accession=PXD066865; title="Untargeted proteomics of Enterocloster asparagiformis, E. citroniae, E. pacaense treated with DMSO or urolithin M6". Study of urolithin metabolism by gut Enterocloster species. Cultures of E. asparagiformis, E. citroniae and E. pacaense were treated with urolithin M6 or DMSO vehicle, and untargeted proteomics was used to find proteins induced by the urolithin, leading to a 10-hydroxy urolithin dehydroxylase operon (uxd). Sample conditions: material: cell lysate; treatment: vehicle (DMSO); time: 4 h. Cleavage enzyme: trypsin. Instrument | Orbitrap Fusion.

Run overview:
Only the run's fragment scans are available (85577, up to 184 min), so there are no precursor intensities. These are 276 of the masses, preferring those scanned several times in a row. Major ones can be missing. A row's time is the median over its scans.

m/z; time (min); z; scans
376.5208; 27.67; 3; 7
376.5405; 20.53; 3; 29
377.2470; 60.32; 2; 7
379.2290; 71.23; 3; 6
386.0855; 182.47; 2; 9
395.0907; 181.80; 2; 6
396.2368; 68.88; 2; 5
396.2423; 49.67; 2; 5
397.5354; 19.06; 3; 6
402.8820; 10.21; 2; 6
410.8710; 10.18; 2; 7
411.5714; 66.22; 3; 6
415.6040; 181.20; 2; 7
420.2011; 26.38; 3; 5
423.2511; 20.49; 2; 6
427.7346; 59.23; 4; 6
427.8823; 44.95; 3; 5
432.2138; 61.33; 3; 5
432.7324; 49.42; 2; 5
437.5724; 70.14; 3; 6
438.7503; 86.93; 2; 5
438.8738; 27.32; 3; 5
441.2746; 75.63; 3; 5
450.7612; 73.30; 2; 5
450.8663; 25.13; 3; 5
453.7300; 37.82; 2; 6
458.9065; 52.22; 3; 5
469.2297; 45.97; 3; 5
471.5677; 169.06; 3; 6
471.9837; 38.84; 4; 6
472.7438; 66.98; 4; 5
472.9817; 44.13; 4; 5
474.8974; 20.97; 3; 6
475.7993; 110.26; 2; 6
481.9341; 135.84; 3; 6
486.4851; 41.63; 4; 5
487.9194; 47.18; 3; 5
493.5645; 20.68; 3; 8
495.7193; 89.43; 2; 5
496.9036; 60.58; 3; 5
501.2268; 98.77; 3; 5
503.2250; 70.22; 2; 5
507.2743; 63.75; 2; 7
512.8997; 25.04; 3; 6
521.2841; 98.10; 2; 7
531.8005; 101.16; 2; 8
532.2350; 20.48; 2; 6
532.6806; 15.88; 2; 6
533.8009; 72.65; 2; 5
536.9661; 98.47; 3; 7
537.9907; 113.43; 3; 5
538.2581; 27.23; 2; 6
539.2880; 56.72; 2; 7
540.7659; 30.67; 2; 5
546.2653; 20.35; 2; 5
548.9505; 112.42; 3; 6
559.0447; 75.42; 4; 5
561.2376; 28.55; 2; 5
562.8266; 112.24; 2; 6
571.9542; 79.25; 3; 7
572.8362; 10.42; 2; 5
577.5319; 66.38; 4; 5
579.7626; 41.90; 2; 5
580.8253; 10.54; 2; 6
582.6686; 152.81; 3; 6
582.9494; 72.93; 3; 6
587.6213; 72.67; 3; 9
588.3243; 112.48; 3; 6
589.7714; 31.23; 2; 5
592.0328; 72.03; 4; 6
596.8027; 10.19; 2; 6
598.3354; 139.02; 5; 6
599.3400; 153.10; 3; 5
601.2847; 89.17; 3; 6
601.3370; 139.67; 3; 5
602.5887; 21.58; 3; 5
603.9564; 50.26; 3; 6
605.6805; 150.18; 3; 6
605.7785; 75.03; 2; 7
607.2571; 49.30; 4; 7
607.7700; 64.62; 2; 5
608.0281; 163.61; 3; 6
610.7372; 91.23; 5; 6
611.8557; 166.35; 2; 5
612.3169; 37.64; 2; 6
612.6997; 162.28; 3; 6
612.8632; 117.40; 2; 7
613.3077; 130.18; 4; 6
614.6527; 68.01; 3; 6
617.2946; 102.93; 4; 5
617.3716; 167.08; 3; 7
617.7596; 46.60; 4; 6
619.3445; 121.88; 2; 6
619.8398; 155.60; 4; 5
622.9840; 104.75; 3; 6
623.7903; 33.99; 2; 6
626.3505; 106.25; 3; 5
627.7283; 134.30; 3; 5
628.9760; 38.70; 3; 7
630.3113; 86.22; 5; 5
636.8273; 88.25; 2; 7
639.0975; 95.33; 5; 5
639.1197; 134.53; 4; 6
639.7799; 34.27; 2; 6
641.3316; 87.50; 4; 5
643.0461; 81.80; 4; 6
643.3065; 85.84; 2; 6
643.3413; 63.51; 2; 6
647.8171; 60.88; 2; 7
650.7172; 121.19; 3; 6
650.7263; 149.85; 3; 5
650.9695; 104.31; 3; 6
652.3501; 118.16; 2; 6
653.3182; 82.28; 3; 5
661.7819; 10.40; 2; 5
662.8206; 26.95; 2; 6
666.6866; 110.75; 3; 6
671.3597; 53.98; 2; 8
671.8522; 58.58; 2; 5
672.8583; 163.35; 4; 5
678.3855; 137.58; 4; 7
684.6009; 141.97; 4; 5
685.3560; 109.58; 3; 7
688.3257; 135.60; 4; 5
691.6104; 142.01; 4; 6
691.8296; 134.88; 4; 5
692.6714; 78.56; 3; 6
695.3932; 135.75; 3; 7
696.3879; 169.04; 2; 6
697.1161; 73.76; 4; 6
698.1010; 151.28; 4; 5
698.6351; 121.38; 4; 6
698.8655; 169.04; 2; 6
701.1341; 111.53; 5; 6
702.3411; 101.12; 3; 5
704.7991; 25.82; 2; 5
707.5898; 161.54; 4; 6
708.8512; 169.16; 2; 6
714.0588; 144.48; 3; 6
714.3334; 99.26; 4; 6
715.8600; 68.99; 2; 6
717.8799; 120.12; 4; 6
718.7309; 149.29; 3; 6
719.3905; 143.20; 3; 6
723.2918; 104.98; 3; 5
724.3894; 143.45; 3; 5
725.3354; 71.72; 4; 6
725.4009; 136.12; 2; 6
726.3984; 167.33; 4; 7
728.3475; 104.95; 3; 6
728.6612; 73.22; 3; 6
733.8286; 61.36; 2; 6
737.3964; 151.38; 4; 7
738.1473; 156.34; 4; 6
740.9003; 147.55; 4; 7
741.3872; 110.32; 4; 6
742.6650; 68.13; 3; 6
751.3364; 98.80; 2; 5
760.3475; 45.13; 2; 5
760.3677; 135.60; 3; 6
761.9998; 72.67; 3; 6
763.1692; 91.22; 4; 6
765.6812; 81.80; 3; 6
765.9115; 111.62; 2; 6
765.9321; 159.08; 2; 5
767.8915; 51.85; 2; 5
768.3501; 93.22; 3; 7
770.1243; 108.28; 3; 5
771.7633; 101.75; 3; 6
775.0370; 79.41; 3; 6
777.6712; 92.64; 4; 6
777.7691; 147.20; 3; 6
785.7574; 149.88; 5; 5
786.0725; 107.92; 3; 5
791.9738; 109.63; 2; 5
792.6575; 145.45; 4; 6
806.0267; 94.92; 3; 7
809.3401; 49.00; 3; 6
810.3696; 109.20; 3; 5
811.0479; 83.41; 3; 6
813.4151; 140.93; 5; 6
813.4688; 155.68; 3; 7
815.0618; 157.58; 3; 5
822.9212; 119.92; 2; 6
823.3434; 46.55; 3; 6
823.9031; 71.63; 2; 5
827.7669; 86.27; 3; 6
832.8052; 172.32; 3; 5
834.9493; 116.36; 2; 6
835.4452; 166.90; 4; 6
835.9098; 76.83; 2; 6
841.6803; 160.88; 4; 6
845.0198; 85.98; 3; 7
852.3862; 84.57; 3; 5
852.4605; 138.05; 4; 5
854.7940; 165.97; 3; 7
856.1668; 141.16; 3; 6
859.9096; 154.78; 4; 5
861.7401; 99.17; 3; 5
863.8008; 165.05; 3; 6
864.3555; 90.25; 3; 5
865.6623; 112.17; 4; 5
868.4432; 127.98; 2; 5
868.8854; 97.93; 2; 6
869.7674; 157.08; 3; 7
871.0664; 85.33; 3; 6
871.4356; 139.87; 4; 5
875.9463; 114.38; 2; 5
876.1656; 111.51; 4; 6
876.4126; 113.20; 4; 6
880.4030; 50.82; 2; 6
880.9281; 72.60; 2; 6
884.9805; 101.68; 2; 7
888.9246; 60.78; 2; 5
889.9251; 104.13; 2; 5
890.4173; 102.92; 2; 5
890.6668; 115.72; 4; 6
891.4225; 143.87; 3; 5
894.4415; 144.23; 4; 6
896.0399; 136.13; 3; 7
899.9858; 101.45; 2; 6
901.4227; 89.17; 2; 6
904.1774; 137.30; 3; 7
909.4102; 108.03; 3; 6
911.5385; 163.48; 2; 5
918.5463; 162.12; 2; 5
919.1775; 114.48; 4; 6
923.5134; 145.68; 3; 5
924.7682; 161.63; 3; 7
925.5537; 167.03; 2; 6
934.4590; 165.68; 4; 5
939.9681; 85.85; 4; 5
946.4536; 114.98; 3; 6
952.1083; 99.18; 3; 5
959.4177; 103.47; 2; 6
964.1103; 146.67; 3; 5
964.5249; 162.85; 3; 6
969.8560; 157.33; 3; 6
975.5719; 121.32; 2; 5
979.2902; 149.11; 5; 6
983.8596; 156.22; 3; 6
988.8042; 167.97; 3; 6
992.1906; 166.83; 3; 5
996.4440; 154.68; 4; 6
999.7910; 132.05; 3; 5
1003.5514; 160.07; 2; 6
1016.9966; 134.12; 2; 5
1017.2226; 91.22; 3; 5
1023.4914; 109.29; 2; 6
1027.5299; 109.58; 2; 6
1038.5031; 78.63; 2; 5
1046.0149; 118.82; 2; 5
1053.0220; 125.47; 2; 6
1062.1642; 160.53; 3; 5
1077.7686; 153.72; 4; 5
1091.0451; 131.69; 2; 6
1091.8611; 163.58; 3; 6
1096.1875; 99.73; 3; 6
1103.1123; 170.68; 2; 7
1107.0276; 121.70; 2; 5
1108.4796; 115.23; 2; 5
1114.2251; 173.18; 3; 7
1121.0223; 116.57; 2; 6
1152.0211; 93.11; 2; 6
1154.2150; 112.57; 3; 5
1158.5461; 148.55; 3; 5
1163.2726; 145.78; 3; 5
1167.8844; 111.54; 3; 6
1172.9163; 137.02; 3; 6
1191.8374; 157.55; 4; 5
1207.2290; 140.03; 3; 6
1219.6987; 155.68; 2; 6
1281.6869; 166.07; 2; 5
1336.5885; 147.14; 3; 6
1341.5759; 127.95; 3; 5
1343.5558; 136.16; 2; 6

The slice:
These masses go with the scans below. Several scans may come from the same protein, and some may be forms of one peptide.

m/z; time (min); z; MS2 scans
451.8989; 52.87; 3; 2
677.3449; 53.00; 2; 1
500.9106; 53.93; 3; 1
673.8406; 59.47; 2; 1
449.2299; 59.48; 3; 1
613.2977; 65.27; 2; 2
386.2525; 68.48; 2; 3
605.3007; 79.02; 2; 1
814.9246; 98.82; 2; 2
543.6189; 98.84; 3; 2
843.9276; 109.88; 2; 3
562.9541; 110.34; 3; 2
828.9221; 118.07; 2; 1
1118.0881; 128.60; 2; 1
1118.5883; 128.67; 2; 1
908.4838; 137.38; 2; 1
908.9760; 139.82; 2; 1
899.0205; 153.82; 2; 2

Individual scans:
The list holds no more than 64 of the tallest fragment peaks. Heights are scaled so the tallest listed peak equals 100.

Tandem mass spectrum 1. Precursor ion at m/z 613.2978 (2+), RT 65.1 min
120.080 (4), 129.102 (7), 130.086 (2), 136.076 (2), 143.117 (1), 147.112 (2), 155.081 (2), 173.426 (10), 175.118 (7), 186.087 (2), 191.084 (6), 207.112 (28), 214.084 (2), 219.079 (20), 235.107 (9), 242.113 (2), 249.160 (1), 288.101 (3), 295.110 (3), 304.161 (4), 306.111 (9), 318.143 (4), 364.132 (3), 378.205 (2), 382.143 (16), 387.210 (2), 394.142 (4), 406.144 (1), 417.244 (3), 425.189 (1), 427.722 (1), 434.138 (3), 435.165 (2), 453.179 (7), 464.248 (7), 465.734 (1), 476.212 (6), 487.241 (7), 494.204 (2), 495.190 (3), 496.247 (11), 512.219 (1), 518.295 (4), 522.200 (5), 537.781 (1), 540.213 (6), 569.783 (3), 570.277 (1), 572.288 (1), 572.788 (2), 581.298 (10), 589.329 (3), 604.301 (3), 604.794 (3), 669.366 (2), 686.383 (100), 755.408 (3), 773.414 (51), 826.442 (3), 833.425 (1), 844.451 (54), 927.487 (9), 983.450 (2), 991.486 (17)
Match: SFM[+15.9949]ASPATIER, 99%
Ion assignments:
686.383	y6
844.451	y8
773.414	y7
207.112	a2
219.079	int M[+15.9949]A
991.486	y9
382.143	b3
496.247	y9(2+)
581.298	prec-64(2+)
927.487	y9-64
235.107	b2
306.111	int M[+15.9949]AS
464.248	y9-64(2+)
487.241	y9-18(2+)
175.118	y1
453.179	b4
476.212	b5-64
191.084	int M[+15.9949]A-28
540.213	b5
522.200	b5-18
304.161	y2
518.295	y4
120.080	immonium F
318.143	b3-64
826.442	y8-18
295.110	int FM[+15.9949]
288.101	int M[+15.9949]AS-18
417.244	y3
589.329	y5
755.408	y7-18
364.132	b3-18
569.783	y10(2+)
435.165	b4-18
387.210	y7(2+)
378.205	y7-18(2+)
512.219	a5
537.781	y10-64(2+)

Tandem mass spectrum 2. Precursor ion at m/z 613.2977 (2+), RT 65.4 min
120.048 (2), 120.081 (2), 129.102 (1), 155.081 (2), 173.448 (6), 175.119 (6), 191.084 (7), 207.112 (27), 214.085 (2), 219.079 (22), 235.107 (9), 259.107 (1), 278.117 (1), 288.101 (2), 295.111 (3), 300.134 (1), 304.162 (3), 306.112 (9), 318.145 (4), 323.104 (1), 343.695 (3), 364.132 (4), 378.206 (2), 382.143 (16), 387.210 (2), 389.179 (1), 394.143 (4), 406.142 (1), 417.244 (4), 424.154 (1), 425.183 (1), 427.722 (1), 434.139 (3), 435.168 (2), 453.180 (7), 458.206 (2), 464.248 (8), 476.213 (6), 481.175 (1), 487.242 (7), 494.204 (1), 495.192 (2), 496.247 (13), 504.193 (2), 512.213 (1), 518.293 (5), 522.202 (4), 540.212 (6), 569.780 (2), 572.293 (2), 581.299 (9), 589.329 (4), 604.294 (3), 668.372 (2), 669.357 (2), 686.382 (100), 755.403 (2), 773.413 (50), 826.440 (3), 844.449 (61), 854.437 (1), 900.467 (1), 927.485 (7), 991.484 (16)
The same precursor as scan 1 and at about the same time. Recurring here: that scan's y5, y6, y7, y7(2+), y8, y9, y9(2+) and y10(2+).
Match: SFM[+15.9949]ASPATIER, 99%
Ion assignments:
686.382	y6
844.449	y8
773.413	y7
207.112	a2
219.079	int M[+15.9949]A
991.484	y9
382.143	b3
496.247	y9(2+)
235.107	b2
306.112	int M[+15.9949]AS
581.299	prec-64(2+)
464.248	y9-64(2+)
927.485	y9-64
487.242	y9-18(2+)
191.084	int M[+15.9949]A-28
453.180	b4
175.119	y1
540.212	b5
476.213	b5-64
518.293	y4
522.202	b5-18
589.329	y5
318.145	b3-64
417.244	y3
364.132	b3-18
304.162	y2
295.111	int FM[+15.9949]
343.695	y6(2+)
826.440	y8-18
604.294	prec-18(2+)
755.403	y7-18
288.101	int M[+15.9949]AS-18
569.780	y10(2+)
378.206	y7-18(2+)
120.081	immonium F
435.168	b4-18
387.210	y7(2+)
669.357	y6-17
668.372	y6-18
512.213	a5
389.179	b4-64
425.183	a4

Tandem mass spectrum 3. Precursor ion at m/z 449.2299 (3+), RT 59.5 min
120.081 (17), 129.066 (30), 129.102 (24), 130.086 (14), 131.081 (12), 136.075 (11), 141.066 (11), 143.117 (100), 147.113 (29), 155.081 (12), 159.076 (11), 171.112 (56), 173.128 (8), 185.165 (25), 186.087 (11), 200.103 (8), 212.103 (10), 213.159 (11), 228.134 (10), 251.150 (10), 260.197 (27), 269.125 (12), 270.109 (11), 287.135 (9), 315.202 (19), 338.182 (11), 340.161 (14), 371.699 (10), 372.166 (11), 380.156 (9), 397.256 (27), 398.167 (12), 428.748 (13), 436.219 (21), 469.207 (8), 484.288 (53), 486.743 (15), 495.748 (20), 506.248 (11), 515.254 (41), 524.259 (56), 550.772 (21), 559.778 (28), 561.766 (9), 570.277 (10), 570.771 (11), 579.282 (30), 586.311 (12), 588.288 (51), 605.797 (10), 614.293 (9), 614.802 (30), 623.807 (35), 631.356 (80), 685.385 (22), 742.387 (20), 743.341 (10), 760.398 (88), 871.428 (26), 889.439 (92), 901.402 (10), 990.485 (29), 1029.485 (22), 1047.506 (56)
Match: VAGAGTEEFSHLK, 99%
Ion assignments:
143.117	a2
889.439	y7
760.398	y6
631.356	y5
1047.506	y9
171.112	b2
524.259	y9(2+)
484.288	y4
588.288	y11(2+)
515.254	y9-18(2+)
623.807	y12(2+)
614.802	y12-18(2+)
579.282	y11-18(2+)
129.066	int AG
990.485	y8
147.113	y1
559.778	y10(2+)
397.256	y3
260.197	y2
871.428	y7-18
129.102	y1-18
550.772	y10-18(2+)
436.219	y7-18(2+)
495.748	y8(2+)
742.387	y6-18
120.081	immonium F
486.743	y8-18(2+)
130.086	y1-17
131.081	int GT-28
141.066	int GT-18
186.087	int GAG
338.182	b5-18
159.076	int GT
372.166	int FSH
371.699	y6-18(2+)
228.134	b3
251.150	int HL
287.135	int GAGT
200.103	int AGA

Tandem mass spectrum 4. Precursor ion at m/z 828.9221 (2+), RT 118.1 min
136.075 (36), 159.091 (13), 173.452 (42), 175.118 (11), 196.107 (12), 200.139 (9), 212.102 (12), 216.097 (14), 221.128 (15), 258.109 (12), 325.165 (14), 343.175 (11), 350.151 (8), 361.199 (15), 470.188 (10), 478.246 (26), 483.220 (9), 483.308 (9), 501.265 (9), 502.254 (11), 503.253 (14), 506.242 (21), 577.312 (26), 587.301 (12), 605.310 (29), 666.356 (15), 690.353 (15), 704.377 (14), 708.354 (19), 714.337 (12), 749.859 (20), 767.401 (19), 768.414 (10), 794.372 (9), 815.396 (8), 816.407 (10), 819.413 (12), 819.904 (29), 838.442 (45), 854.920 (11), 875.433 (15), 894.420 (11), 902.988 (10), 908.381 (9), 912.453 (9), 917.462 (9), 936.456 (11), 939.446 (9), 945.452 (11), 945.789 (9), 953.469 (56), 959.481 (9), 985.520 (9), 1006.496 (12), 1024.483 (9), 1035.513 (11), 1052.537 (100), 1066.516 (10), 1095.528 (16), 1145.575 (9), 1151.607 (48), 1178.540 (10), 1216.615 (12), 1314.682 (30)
Match: [+27.9949]-KWYVVDATGYTLGR, 80%; K[+27.9949]WYVVDATGYTLGR, 5%; something unlisted, 15%
These differ only in where the modification sits.
Ion assignments (top candidate):
1052.537	y10
953.469	y9
1151.607	y11
838.442	y8
136.075	immonium Y
1314.682	y12
605.310	b4
577.312	a4
478.246	a3
506.242	b3
767.401	y7
666.356	y6
704.377	b5
325.165	b2-18
159.091	immonium W
819.413	b6
587.301	b4-18
1035.513	y10-17
343.175	b2
175.118	y1
350.151	int WY

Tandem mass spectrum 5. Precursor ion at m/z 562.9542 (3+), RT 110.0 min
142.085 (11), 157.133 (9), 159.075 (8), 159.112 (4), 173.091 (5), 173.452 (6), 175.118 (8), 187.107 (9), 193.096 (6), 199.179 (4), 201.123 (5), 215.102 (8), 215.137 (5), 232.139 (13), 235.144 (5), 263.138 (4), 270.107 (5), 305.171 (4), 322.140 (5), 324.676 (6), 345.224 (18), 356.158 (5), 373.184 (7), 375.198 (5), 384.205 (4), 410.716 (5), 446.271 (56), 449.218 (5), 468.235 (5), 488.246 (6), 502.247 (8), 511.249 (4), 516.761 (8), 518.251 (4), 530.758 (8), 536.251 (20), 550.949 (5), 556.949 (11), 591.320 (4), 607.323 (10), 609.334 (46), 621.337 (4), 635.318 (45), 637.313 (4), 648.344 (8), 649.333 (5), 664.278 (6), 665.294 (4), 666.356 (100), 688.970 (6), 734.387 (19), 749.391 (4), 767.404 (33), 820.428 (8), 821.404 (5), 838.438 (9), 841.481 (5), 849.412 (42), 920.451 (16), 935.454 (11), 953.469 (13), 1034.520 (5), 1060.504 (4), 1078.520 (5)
Match: K[+58.0055]WYVVDATGYTLGR, 75%; something unlisted, 25%
Ion assignments:
666.356	y6
446.271	y4
609.334	y5
635.318	b4
849.412	b6
767.404	y7
536.251	b3
734.387	b5
345.224	y3
920.451	b7
232.139	y2
953.469	y9
935.454	y9-18
556.949	prec-18(3+)
607.323	a4
187.107	int VD-28
838.438	y8
648.344	y6-18
159.075	int TG
502.247	b8-18(2+)
820.428	y8-18
215.102	int VD
530.758	b9-18(2+)
175.118	y1
373.184	b2
324.676	y6-18(2+)
1034.520	y10-18
1078.520	b9
410.716	y8-18(2+)
322.140	int TGY
375.198	y7-18(2+)
449.218	int WYV
235.144	int YV-28
356.158	b2-17
649.333	y6-17
173.091	int AT
468.235	y9-18(2+)
215.137	int TL
591.320	y5-18
384.205	y7(2+)
1060.504	b9-18
263.138	int YV
511.249	b8(2+)
749.391	y7-18
159.112	a1
305.171	y5(2+)

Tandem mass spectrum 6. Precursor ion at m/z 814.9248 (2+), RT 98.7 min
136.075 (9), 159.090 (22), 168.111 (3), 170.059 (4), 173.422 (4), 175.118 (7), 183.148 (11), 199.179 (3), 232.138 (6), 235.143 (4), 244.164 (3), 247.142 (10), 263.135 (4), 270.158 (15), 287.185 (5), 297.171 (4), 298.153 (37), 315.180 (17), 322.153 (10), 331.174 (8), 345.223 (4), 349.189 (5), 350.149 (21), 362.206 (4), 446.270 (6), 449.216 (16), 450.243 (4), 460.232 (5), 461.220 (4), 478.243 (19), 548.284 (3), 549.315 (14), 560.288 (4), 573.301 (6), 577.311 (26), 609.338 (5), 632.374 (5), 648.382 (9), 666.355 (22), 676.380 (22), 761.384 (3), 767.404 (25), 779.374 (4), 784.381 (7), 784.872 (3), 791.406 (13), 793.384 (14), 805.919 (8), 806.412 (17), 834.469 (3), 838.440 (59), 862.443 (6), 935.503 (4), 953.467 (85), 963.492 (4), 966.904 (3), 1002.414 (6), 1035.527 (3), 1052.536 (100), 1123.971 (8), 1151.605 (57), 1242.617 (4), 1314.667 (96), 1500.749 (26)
Match: KWYVVDATGYTLGR, 99%
Ion assignments:
1052.536	y10
1314.667	y12
953.467	y9
838.440	y8
1151.605	y11
298.153	b2-17
577.311	b4
1500.749	y13
767.404	y7
676.380	b5
666.355	y6
159.090	immonium W
350.149	int WY
478.243	b3
806.412	prec-17(2+)
315.180	b2
449.216	int WYV
549.315	a4
791.406	b6
322.153	int WY-28
136.075	immonium Y
648.382	a5
805.919	prec-18(2+)
175.118	y1
446.270	y4
862.443	b7
232.138	y2
460.232	b3-18
287.185	a2
609.338	y5
345.223	y3
560.288	b4-17
461.220	b3-17
297.171	b2-18
362.206	int YVV
450.243	a3
963.492	b8
548.284	int WYVV

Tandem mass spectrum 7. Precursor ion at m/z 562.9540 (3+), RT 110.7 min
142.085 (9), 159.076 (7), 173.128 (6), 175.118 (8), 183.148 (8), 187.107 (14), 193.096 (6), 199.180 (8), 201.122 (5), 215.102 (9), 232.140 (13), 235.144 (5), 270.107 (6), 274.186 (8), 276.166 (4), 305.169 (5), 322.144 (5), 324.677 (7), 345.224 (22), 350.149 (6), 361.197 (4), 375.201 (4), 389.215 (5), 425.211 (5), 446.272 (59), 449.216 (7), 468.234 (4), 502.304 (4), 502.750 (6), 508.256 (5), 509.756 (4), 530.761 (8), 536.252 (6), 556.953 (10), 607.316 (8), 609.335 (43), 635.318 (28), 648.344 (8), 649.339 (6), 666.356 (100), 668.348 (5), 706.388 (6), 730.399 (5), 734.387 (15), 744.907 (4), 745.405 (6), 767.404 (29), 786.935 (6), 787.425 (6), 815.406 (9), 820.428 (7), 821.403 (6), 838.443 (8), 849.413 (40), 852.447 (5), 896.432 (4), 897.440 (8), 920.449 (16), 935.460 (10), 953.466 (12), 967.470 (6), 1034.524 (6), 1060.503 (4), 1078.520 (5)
Against scan 6, the neutral mass is about 58.01 Da heavier. Recurring here: scan 6's y2, y3, y4, y5, y6, y7, y8 and y9. Moved by the same mass: that scan's b3 to 536.252, b4 to 635.318, b5 to 734.387, b6 to 849.413, b7 to 920.449.
Match: K[+58.0055]WYVVDATGYTLGR, 75%; something unlisted, 25%
Ion assignments:
666.356	y6
446.272	y4
609.335	y5
849.413	b6
767.404	y7
635.318	b4
345.224	y3
920.449	b7
734.387	b5
187.107	int VD-28
232.140	y2
953.466	y9
935.460	y9-18
556.953	prec-18(3+)
215.102	int VD
648.344	y6-18
175.118	y1
530.761	b9-18(2+)
838.443	y8
820.428	y8-18
449.216	int WYV
159.076	int TG
324.677	y6-18(2+)
350.149	int WY
706.388	a5
536.252	b3
1034.524	y10-18
425.211	b6(2+)
305.169	y5(2+)
508.256	a3
1078.520	b9
468.234	y9-18(2+)
1060.503	b9-18
375.201	y7-18(2+)

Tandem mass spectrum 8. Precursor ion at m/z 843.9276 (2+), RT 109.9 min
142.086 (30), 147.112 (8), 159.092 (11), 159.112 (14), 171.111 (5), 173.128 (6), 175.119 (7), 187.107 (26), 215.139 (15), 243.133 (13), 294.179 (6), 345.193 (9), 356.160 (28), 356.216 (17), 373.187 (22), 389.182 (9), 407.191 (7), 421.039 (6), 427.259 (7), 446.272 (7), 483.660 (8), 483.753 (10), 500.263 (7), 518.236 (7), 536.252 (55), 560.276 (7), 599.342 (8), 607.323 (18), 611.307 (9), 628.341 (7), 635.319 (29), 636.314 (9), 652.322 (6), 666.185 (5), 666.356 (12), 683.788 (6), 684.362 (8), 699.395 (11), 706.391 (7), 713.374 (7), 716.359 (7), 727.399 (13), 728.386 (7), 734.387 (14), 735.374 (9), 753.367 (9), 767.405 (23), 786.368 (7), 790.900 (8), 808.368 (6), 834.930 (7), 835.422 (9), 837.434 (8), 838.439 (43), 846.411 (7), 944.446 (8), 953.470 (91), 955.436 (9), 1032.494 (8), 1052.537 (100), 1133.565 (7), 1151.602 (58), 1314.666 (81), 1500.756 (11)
Relative to scan 6, the neutral mass is about 58.01 Da heavier. The peaks in common include that scan's y6, y7, y8, y9, y10, y11, y12 and y13. Shifted by that mass: that scan's b2 to 373.187, b3 to 536.252, b4 to 635.319, b5 to 734.387.
Match: K[+58.0055]WYVVDATGYTLGR, 75%; something unlisted, 25%
Ion assignments:
1052.537	y10
953.470	y9
1314.666	y12
1151.602	y11
536.252	b3
838.439	y8
635.319	b4
356.160	b2-17
767.405	y7
373.187	b2
607.323	a4
215.139	int TL
734.387	b5
159.112	a1
666.356	y6
1500.756	y13
159.092	immonium W
835.422	prec-17(2+)
345.193	a2
518.236	b3-18
446.272	y4
175.119	y1
834.930	prec-18(2+)
706.391	a5
171.111	int LG

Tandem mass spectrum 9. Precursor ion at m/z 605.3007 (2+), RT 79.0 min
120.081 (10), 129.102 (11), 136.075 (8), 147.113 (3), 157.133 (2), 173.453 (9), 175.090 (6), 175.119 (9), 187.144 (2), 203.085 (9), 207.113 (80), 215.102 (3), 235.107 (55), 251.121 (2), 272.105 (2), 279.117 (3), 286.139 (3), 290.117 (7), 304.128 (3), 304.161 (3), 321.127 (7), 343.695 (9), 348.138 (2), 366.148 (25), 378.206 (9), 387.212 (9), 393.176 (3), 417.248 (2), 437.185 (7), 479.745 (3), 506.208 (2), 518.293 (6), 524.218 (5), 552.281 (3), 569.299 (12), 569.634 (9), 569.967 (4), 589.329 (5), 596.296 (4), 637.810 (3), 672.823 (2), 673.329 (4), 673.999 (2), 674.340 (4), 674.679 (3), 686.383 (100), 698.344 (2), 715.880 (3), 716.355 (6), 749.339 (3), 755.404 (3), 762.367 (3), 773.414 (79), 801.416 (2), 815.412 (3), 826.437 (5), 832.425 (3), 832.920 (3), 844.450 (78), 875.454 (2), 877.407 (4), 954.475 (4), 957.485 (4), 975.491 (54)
Relative to scan 2, the neutral mass is about 15.99 Da lighter. The peaks in common include scan 2's y3, y4, y5, y6, y6(2+), y7, y7(2+) and y8. Shifted by that mass: that scan's b3 to 366.148, b4 to 437.185, b5 to 524.218, y9 to 975.491.
Match: SFMASPATIER, 99%
Ion assignments:
686.383	y6
207.113	a2
773.414	y7
844.450	y8
235.107	b2
975.491	y9
366.148	b3
120.081	immonium F
343.695	y6(2+)
175.119	y1
203.085	int MA
387.212	y7(2+)
378.206	y7-18(2+)
437.185	b4
290.117	int MAS
518.293	y4
175.090	int MA-28
826.437	y8-18
589.329	y5
524.218	b5
957.485	y9-18
596.296	prec-18(2+)
304.161	y2
279.117	int FM
755.404	y7-18
506.208	b5-18
251.121	int FM-28
348.138	b3-18
417.248	y3
272.105	int MAS-18

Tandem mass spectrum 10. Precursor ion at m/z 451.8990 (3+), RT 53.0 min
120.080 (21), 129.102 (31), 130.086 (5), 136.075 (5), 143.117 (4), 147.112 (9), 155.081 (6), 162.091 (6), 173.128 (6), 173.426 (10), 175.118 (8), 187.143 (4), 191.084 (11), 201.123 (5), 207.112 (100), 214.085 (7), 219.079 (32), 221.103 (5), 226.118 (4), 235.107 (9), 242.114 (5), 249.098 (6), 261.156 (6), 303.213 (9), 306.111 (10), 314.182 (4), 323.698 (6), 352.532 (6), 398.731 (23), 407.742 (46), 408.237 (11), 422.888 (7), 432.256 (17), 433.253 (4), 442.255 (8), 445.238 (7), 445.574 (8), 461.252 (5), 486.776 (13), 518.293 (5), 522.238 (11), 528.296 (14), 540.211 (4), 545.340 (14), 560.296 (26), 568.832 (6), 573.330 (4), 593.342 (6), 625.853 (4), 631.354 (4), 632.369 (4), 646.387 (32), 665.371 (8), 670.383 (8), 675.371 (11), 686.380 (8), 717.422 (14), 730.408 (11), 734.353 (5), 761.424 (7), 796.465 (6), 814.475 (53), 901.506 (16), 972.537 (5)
Compared with scan 1, this peptide measures about 128.09 Da heavier. The peaks in common include scan 1's b2 and b5. Shifted by that mass: scan 1's y1 to 303.213 (y2 here), y2 to 432.256 (y3 here), y3 to 545.340 (y4 here), y4 to 646.387 (y5 here), y5 to 717.422 (y6 here).
Match: SFM[+15.9949]ASPATIERK, 99%
Ion assignments:
207.112	a2
814.475	y7
407.742	y7(2+)
219.079	int M[+15.9949]A
646.387	y5
129.102	y1-18
560.296	y10(2+)
120.080	immonium F
432.256	y3
901.506	y8
528.296	y10-64(2+)
545.340	y4
717.422	y6
486.776	y9(2+)
191.084	int M[+15.9949]A-28
306.111	int M[+15.9949]AS
147.112	y1
235.107	b2
303.213	y2
442.255	y8-18(2+)
422.888	y11(3+)
323.698	y5(2+)
796.465	y7-18
972.537	y9
130.086	y1-17
540.211	b5

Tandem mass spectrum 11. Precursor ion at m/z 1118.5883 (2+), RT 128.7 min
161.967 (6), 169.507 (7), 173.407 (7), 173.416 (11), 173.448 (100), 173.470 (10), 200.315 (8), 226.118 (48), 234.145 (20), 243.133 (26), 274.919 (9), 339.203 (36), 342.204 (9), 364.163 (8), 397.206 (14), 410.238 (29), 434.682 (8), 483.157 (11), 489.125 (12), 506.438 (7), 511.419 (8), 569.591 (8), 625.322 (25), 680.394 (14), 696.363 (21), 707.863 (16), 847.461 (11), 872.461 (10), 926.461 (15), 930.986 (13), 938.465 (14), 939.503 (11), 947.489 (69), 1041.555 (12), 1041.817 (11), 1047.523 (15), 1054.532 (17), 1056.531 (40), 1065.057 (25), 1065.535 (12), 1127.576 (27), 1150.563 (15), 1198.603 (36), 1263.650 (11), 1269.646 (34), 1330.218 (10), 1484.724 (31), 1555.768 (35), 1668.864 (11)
Match: IEVPQIASQAAAGQFVDLYSK at M+1, 99%
Ion assignments:
947.489	y18(2+)
226.118	int PQ
1056.531	y9
339.203	int PQI
1198.603	y11
1555.768	y15
1269.646	y12
1484.724	y14
410.238	int PQIA
1127.576	y10
243.133	b2
625.322	y5
234.145	y2
397.206	y3
680.394	b6
938.465	y18-18(2+)
1668.864	y16
342.204	b3

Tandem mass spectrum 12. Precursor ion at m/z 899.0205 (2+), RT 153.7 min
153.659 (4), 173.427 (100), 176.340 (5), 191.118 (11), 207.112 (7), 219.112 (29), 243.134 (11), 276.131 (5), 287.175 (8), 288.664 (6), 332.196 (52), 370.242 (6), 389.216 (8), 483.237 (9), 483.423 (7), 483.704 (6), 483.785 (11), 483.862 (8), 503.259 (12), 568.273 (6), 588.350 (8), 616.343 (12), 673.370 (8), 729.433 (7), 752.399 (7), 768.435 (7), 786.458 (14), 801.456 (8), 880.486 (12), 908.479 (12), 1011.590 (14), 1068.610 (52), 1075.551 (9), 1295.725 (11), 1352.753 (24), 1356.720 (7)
Match: AFLIGGGIGIPPMLELAK, 90%
Ion assignments:
1068.610	y10
332.196	b3
219.112	b2
1352.753	y14
1011.590	y9
786.458	b9
616.343	b7
880.486	y8-18
191.118	a2
243.134	int LE
1295.725	y13
801.456	y7
588.350	a7
729.433	b8
768.435	b9-18

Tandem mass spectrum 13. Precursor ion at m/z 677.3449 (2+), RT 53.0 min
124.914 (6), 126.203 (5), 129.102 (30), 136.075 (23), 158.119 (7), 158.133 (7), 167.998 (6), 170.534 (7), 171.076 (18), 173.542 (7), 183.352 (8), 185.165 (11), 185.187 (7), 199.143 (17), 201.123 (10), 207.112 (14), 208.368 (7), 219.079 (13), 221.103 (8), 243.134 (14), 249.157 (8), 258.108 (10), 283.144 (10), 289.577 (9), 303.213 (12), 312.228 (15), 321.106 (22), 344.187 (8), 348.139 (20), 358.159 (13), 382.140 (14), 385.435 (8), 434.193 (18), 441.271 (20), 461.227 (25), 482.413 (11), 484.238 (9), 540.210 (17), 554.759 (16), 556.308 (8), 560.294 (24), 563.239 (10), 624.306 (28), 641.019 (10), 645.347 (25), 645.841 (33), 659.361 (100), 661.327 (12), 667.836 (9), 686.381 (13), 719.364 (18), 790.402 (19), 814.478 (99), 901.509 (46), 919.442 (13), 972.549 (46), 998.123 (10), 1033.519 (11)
Same neutral mass as scan 10, in a different charge state and at about the same time. Recurring here: scan 10's b5, y2, y7, y8, y9 and y10(2+).
Match: SFM[+15.9949]ASPATIERK, 90%
Ion assignments:
814.478	y7
901.509	y8
972.549	y9
129.102	y1-18
645.347	prec-64(2+)
560.294	y10(2+)
540.210	b5
207.112	a2
382.140	b3
303.213	y2

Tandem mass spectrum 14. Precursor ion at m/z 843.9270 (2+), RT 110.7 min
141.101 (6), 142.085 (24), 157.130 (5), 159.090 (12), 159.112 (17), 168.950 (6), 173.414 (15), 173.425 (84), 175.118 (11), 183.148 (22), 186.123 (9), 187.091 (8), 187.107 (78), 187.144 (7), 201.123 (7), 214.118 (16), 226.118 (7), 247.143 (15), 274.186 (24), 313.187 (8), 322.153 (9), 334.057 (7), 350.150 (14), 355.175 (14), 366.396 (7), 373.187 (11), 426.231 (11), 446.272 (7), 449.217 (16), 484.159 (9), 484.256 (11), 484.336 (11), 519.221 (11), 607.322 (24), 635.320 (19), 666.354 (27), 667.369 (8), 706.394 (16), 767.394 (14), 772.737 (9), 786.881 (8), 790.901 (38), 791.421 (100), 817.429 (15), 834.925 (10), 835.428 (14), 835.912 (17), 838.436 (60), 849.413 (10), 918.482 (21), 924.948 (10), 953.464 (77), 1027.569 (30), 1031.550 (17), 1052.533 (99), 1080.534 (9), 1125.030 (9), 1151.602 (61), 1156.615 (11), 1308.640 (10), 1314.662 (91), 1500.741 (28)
Against scan 6, this peptide measures about 58.00 Da heavier. Shared peaks include scan 6's y6, y7, y8, y9, y10, y11, y12 and y13. Shifted by that mass: that scan's b2 to 373.187, b4 to 635.320, b6 to 849.413.
Match: K[+58.0055]WYVVDATGYTLGR, 75%; something unlisted, 25%
Ion assignments:
1052.533	y10
1314.662	y12
953.464	y9
1151.602	y11
838.436	y8
1500.741	y13
666.354	y6
607.322	a4
635.320	b4
159.112	a1
449.217	int WYV
767.394	y7
835.428	prec-18(2+) isotope
355.175	b2-18
350.150	int WY
159.090	immonium W
175.118	y1
373.187	b2
519.221	b3-17
849.413	b6
834.925	prec-18(2+)
322.153	int WY-28
446.272	y4

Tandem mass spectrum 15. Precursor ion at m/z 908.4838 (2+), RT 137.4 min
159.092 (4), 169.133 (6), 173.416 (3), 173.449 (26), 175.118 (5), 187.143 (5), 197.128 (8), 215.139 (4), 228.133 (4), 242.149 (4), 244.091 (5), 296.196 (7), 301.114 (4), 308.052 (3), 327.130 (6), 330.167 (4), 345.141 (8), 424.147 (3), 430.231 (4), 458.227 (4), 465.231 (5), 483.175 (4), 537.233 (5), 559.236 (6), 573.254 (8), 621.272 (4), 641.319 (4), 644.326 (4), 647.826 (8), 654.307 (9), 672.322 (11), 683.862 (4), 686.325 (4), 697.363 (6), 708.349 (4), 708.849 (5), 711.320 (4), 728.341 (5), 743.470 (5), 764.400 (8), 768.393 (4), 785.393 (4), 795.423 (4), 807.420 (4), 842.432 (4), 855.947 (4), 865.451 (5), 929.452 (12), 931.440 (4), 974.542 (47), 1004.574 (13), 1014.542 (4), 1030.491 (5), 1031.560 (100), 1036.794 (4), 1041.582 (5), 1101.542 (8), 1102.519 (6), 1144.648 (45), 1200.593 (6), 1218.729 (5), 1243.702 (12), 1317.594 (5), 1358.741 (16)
Match: AGDTIDVLGPLGNGFTLR, 99%
Ion assignments:
1031.560	y10
974.542	y9
1144.648	y11
1358.741	y13
1243.702	y12
672.322	b7
654.307	b7-18
764.400	y7
345.141	b4
573.254	b6
197.128	int TI-18
327.130	b4-18
244.091	b3
175.118	y1
187.143	int TI-28
785.393	b8
458.227	b5
1014.542	y10-17
330.167	int DTI
644.326	a7
215.139	int TI
842.432	b9
430.231	a5

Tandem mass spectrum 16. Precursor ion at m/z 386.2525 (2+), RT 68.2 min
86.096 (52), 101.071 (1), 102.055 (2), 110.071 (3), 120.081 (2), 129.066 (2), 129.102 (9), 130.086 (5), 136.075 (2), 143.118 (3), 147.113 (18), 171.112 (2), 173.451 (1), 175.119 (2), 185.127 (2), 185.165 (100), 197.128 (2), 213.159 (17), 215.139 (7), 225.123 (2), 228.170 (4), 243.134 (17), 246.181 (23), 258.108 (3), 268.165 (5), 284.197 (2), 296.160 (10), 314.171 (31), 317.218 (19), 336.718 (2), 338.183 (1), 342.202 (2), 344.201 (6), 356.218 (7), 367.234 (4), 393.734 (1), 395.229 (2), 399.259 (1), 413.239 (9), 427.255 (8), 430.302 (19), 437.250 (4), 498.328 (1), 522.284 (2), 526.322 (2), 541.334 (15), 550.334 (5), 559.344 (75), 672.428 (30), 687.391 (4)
Match: VIELAVK, 99%
Ion assignments:
185.165	a2
559.344	y5
86.096	immonium L/I
314.171	int ELA
672.428	y6
246.181	y2
317.218	y3
430.302	y4
147.113	y1
213.159	b2
243.134	int IE
541.334	y5-18
296.160	int ELA-18
413.239	int ELAV
129.102	y1-18
427.255	int IELA
215.139	int IE-28
356.218	int IEL
130.086	y1-17
228.170	y2-18
143.118	int AV-28
185.127	int LA
342.202	b3
526.322	b5
225.123	int IE-18
284.197	int LAV
336.718	y6(2+)
102.055	immonium E
171.112	int AV
498.328	a5

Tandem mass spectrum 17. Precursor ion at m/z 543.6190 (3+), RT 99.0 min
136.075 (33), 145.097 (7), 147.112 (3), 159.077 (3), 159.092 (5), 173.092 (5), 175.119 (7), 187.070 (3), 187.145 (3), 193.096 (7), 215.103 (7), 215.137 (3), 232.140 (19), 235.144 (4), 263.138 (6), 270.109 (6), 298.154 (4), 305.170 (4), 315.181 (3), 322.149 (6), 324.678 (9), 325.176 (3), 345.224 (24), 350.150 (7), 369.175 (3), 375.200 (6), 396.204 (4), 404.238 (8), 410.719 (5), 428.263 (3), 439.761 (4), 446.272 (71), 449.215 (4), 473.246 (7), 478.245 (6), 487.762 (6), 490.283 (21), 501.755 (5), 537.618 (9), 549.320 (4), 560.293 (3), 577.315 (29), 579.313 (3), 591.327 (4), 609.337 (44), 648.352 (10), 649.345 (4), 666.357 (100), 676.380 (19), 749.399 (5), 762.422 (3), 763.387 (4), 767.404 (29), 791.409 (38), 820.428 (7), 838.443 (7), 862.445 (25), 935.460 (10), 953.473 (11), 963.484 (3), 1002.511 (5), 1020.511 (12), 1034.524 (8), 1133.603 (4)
The same neutral mass as scan 6, at another charge and at about the same time. The peaks in common include scan 6's y2, y3, y4, y5, y6, y7, y8 and y9.
Match: KWYVVDATGYTLGR, 99%
Ion assignments:
666.357	y6
446.272	y4
609.337	y5
791.409	b6
136.075	immonium Y
577.315	b4
767.404	y7
862.445	b7
345.224	y3
676.380	b5
232.140	y2
1020.511	b9
953.473	y9
648.352	y6-18
935.460	y9-18
537.618	prec-18(3+)
324.678	y6-18(2+)
1034.524	y10-18
145.097	int AT-28
838.443	y8
473.246	b8-18(2+)
350.150	int WY
175.119	y1
820.428	y8-18
215.103	int VD
263.138	int YV
375.200	y7-18(2+)
478.245	b3
1002.511	b9-18
159.092	immonium W
501.755	b9-18(2+)
749.399	y7-18
410.719	y8-18(2+)
173.092	int AT
235.144	int YV-28
591.327	y5-18
396.204	b6(2+)
298.154	b2-17
1133.603	y11-18
549.320	a4
305.170	y5(2+)
449.215	int WYV
315.181	b2
159.077	int TG
428.263	y4-18
187.070	int DA
963.484	b8
187.145	int TL-28
215.137	int TL
560.293	b4-17

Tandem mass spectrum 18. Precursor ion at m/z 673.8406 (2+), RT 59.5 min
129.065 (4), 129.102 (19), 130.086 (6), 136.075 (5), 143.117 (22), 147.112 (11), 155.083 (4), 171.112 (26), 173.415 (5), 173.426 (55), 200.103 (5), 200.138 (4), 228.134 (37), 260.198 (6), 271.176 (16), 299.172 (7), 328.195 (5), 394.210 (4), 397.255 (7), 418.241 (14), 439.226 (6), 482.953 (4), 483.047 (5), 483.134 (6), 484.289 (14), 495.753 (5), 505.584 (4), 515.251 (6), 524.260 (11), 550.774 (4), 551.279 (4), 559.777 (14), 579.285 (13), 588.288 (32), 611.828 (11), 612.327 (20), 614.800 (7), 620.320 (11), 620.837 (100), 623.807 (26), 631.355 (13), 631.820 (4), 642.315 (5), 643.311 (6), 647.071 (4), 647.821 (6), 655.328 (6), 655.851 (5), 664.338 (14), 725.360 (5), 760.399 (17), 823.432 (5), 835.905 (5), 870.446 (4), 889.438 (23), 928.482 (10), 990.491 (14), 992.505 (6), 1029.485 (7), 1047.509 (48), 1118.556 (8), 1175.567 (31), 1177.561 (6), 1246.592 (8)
Match: VAGAGTEEFSHLK at M+1, 99%
Ion assignments:
1047.509	y9
228.134	b3
588.288	y11(2+)
1175.567	y11
623.807	y12(2+)
171.112	b2
889.438	y7
143.117	a2
129.102	y1-18
760.399	y6
271.176	a4
484.289	y4
990.491	y8
664.338	prec-18(2+)
559.777	y10(2+)
579.285	y11-18(2+)
631.355	y5
147.112	y1
524.260	y9(2+)
1246.592	y12
1118.556	y10
614.800	y12-18(2+)
299.172	b4
397.255	y3
1029.485	y9-18
260.198	y2
439.226	b6-18
130.086	y1-17
515.251	y9-18(2+)
200.103	int AGA
495.753	y8(2+)
129.065	int AG
200.138	a3
551.279	y10-18(2+) isotope
550.774	y10-18(2+)

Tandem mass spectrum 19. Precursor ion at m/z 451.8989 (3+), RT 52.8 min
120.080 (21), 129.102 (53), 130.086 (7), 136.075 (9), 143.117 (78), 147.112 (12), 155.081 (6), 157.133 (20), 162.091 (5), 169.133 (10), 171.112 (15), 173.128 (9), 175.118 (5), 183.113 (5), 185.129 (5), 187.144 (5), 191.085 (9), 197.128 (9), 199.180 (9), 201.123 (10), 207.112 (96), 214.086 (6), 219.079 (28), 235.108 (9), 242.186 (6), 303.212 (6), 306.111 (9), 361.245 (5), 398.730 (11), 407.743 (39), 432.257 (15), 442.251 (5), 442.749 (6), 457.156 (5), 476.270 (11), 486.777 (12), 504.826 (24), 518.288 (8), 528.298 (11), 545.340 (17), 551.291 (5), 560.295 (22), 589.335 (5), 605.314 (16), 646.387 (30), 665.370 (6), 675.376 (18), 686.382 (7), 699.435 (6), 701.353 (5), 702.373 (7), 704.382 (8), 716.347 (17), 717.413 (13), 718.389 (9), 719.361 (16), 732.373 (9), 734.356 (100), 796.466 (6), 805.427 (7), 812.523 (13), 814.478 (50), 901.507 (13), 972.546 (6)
The same precursor as scan 10 and at about the same time. Shared peaks include that scan's y4, y5, y7, y7(2+), y8, y9, y9(2+) and y10(2+).
Match: SFM[+15.9949]ASPATIERK, 99%
Ion assignments:
207.112	a2
129.102	y1-18
814.478	y7
407.743	y7(2+)
646.387	y5
560.295	y10(2+)
120.080	immonium F
545.340	y4
432.257	y3
901.507	y8
147.112	y1
486.777	y9(2+)
528.298	y10-64(2+)
306.111	int M[+15.9949]AS
235.108	b2
130.086	y1-17
972.546	y9
442.749	y8-17(2+)
303.212	y2
796.466	y7-18
551.291	y10-18(2+)
442.251	y8-18(2+)

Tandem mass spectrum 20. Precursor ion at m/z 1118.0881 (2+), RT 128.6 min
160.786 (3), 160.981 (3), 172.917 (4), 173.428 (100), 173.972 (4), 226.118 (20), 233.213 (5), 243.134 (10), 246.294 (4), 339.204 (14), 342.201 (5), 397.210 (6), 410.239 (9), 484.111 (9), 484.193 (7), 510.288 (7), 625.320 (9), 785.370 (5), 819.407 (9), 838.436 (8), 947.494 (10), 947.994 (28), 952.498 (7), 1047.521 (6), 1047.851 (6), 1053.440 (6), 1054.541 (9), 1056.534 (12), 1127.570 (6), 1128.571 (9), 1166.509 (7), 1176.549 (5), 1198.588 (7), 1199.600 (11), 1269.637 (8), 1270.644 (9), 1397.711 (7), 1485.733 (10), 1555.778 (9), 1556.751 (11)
Match: IEVPQIASQAAAGQFVDLYSK, 99%
Ion assignments:
339.204	int PQI
1056.534	y9
947.494	y18(2+)
243.134	b2
410.239	int PQIA
1270.644	y12 isotope
1555.778	y15
625.320	y5
1269.637	y12
1198.588	y11
1397.711	y13
510.288	y4
397.210	y3
1127.570	y10
342.201	b3

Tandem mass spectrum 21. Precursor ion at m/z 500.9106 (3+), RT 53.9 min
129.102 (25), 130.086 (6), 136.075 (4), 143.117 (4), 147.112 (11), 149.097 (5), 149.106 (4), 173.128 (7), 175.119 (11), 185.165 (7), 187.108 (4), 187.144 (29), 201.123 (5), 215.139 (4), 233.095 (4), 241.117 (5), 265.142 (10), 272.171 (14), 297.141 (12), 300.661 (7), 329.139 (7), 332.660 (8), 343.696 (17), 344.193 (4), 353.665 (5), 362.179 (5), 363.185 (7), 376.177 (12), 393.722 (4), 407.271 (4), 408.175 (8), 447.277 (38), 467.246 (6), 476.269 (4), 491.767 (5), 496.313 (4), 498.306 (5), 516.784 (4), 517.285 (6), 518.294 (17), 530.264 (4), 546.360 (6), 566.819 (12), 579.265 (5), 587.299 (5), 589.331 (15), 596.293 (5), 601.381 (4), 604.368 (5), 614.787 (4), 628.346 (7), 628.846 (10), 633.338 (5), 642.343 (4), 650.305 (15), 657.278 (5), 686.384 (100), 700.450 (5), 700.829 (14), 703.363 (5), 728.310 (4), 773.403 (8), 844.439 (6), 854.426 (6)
Compared with scan 1, this peptide measures about 275.13 Da heavier. The peaks in common include scan 1's y1, y4, y5 and y6. Moved by the same mass: that scan's b3 to 657.278 (b5 here), b4 to 728.310 (b6 here).
Match: M[+15.9949]KSFM[+15.9949]ASPATIER, 99%
Ion assignments:
686.384	y6
343.696	y6(2+)
518.294	y4
589.331	y5
175.119	y1
408.175	b7(2+)
329.139	b5(2+)
657.278	b5
728.310	b6

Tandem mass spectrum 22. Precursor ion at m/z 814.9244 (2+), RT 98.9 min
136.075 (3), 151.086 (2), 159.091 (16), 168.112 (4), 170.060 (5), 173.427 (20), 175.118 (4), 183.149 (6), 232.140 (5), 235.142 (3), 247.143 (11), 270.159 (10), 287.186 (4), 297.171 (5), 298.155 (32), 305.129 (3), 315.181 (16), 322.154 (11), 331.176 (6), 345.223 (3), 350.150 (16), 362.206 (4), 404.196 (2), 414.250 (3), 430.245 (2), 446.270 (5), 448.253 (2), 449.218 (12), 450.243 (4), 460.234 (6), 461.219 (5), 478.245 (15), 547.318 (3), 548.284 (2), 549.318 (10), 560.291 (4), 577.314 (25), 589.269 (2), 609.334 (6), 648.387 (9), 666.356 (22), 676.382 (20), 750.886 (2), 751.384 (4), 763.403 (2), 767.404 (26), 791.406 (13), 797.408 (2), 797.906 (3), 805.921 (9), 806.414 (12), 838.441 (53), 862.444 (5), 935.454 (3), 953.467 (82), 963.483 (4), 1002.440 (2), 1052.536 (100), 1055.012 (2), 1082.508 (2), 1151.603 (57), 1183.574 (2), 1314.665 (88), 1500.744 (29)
Same precursor as scan 6 and at about the same time. The peaks in common include that scan's y6, y7, y8, y9, y10, y11, y12 and y13.
Match: KWYVVDATGYTLGR, 99%
Ion assignments:
1052.536	y10
1314.665	y12
953.467	y9
1151.603	y11
838.441	y8
298.155	b2-17
1500.744	y13
767.404	y7
577.314	b4
666.356	y6
676.382	b5
315.181	b2
350.150	int WY
159.091	immonium W
478.245	b3
791.406	b6
449.218	int WYV
806.414	prec-17(2+)
322.154	int WY-28
549.318	a4
648.387	a5
805.921	prec-18(2+)
460.234	b3-18
609.334	y5
446.270	y4
297.171	b2-18
232.140	y2
461.219	b3-17
862.444	b7
175.118	y1
287.186	a2
362.206	int YVV
560.291	b4-17
963.483	b8
935.454	y9-18
345.223	y3
136.075	immonium Y
1183.574	b10
548.284	int WYVV

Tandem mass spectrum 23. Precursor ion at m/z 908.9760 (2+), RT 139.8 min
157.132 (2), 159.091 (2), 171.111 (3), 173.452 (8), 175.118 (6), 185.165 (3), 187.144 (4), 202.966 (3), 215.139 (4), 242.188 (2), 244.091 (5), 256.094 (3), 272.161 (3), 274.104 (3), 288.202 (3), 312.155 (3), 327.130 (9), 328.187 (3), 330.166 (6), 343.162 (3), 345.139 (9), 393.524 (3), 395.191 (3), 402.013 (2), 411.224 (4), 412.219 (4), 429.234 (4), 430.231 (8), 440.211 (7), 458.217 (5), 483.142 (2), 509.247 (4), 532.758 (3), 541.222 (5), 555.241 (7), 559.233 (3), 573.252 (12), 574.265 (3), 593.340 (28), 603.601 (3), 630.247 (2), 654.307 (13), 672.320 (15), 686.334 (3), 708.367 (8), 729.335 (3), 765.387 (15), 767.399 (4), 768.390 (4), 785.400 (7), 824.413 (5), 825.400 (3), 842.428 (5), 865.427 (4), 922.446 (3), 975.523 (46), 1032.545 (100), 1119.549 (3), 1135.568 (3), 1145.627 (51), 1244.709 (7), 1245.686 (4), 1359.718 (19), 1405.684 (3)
Relative to scan 15, the neutral mass is about 0.98 Da heavier. The peaks in common include scan 15's b3, b4, b5, b6, b7, b8, b9 and y1. Moved by the same mass: that scan's y7 to 765.387, y9 to 975.523, y10 to 1032.545, y11 to 1145.627, y12 to 1244.709.
Match: AGDTIDVLGPLGN[+0.9840]GFTLR, 99%
Ion assignments:
1032.545	y10
1145.627	y11
975.523	y9
593.340	y5
1359.718	y13
765.387	y7
672.320	b7
654.307	b7-18
573.252	b6
327.130	b4-18
345.139	b4
708.367	y6
430.231	a5
1244.709	y12
555.241	b6-18
440.211	b5-18
785.400	b8
175.118	y1
330.166	int DTI
824.413	b9-18
458.217	b5
842.428	b9
244.091	b3
767.399	b8-18
215.139	int TI
187.144	int TI-28
429.234	int TIDV
343.162	int LGN[+0.9840]G
328.187	int IDV
312.155	int DTI-18
256.094	int GDT-18
274.104	int GDT
288.202	y2
171.111	int LG

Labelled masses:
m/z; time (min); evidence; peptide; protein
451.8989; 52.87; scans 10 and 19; SFM[+15.9949]ASPATIERK; rplM
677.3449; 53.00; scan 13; SFM[+15.9949]ASPATIERK; rplM
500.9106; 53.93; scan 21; M[+15.9949]KSFM[+15.9949]ASPATIER; rplM
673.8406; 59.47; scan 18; VAGAGTEEFSHLK at M+1; pyrK
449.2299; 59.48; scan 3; VAGAGTEEFSHLK; pyrK
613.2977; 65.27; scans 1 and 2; SFM[+15.9949]ASPATIER; rplM
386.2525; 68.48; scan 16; VIELAVK; a variant or close relative of rplM
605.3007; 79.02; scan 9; SFMASPATIER; rplM
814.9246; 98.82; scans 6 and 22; KWYVVDATGYTLGR; rplM
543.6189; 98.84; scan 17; KWYVVDATGYTLGR; rplM
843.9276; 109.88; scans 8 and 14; K[+58.0055]WYVVDATGYTLGR (uncertain); rplM, if the peptide is right
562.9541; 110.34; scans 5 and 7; K[+58.0055]WYVVDATGYTLGR (uncertain); rplM, if the peptide is right
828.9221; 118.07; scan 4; [+27.9949]-KWYVVDATGYTLGR (site uncertain); rplM
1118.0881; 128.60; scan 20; IEVPQIASQAAAGQFVDLYSK; pyrK
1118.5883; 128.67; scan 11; IEVPQIASQAAAGQFVDLYSK at M+1; pyrK
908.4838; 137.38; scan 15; AGDTIDVLGPLGNGFTLR; pyrK
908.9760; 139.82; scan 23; AGDTIDVLGPLGN[+0.9840]GFTLR; pyrK
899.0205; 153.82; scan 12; AFLIGGGIGIPPMLELAK; pyrK

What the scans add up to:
- Scans 1, 2, 4, 6, 9, 10, 13, 16, 17, 19, 21 and 22: 5 peptides of Large ribosomal subunit protein uL13 (rplM, A0A3E2V8N2, Enterocloster citroniae) or of its close relatives. Scans 5, 7, 8 and 14 may belong here too.
- Scans 3, 11, 12, 15, 18, 20 and 23: 4 peptides of Dihydroorotate dehydrogenase B (NAD(+)), electron transfer subunit (pyrK, C0D4A8, [Clostridium] asparagiforme). These scans cover residues 30-50, 78-108 and 113-130 of its 266 residues.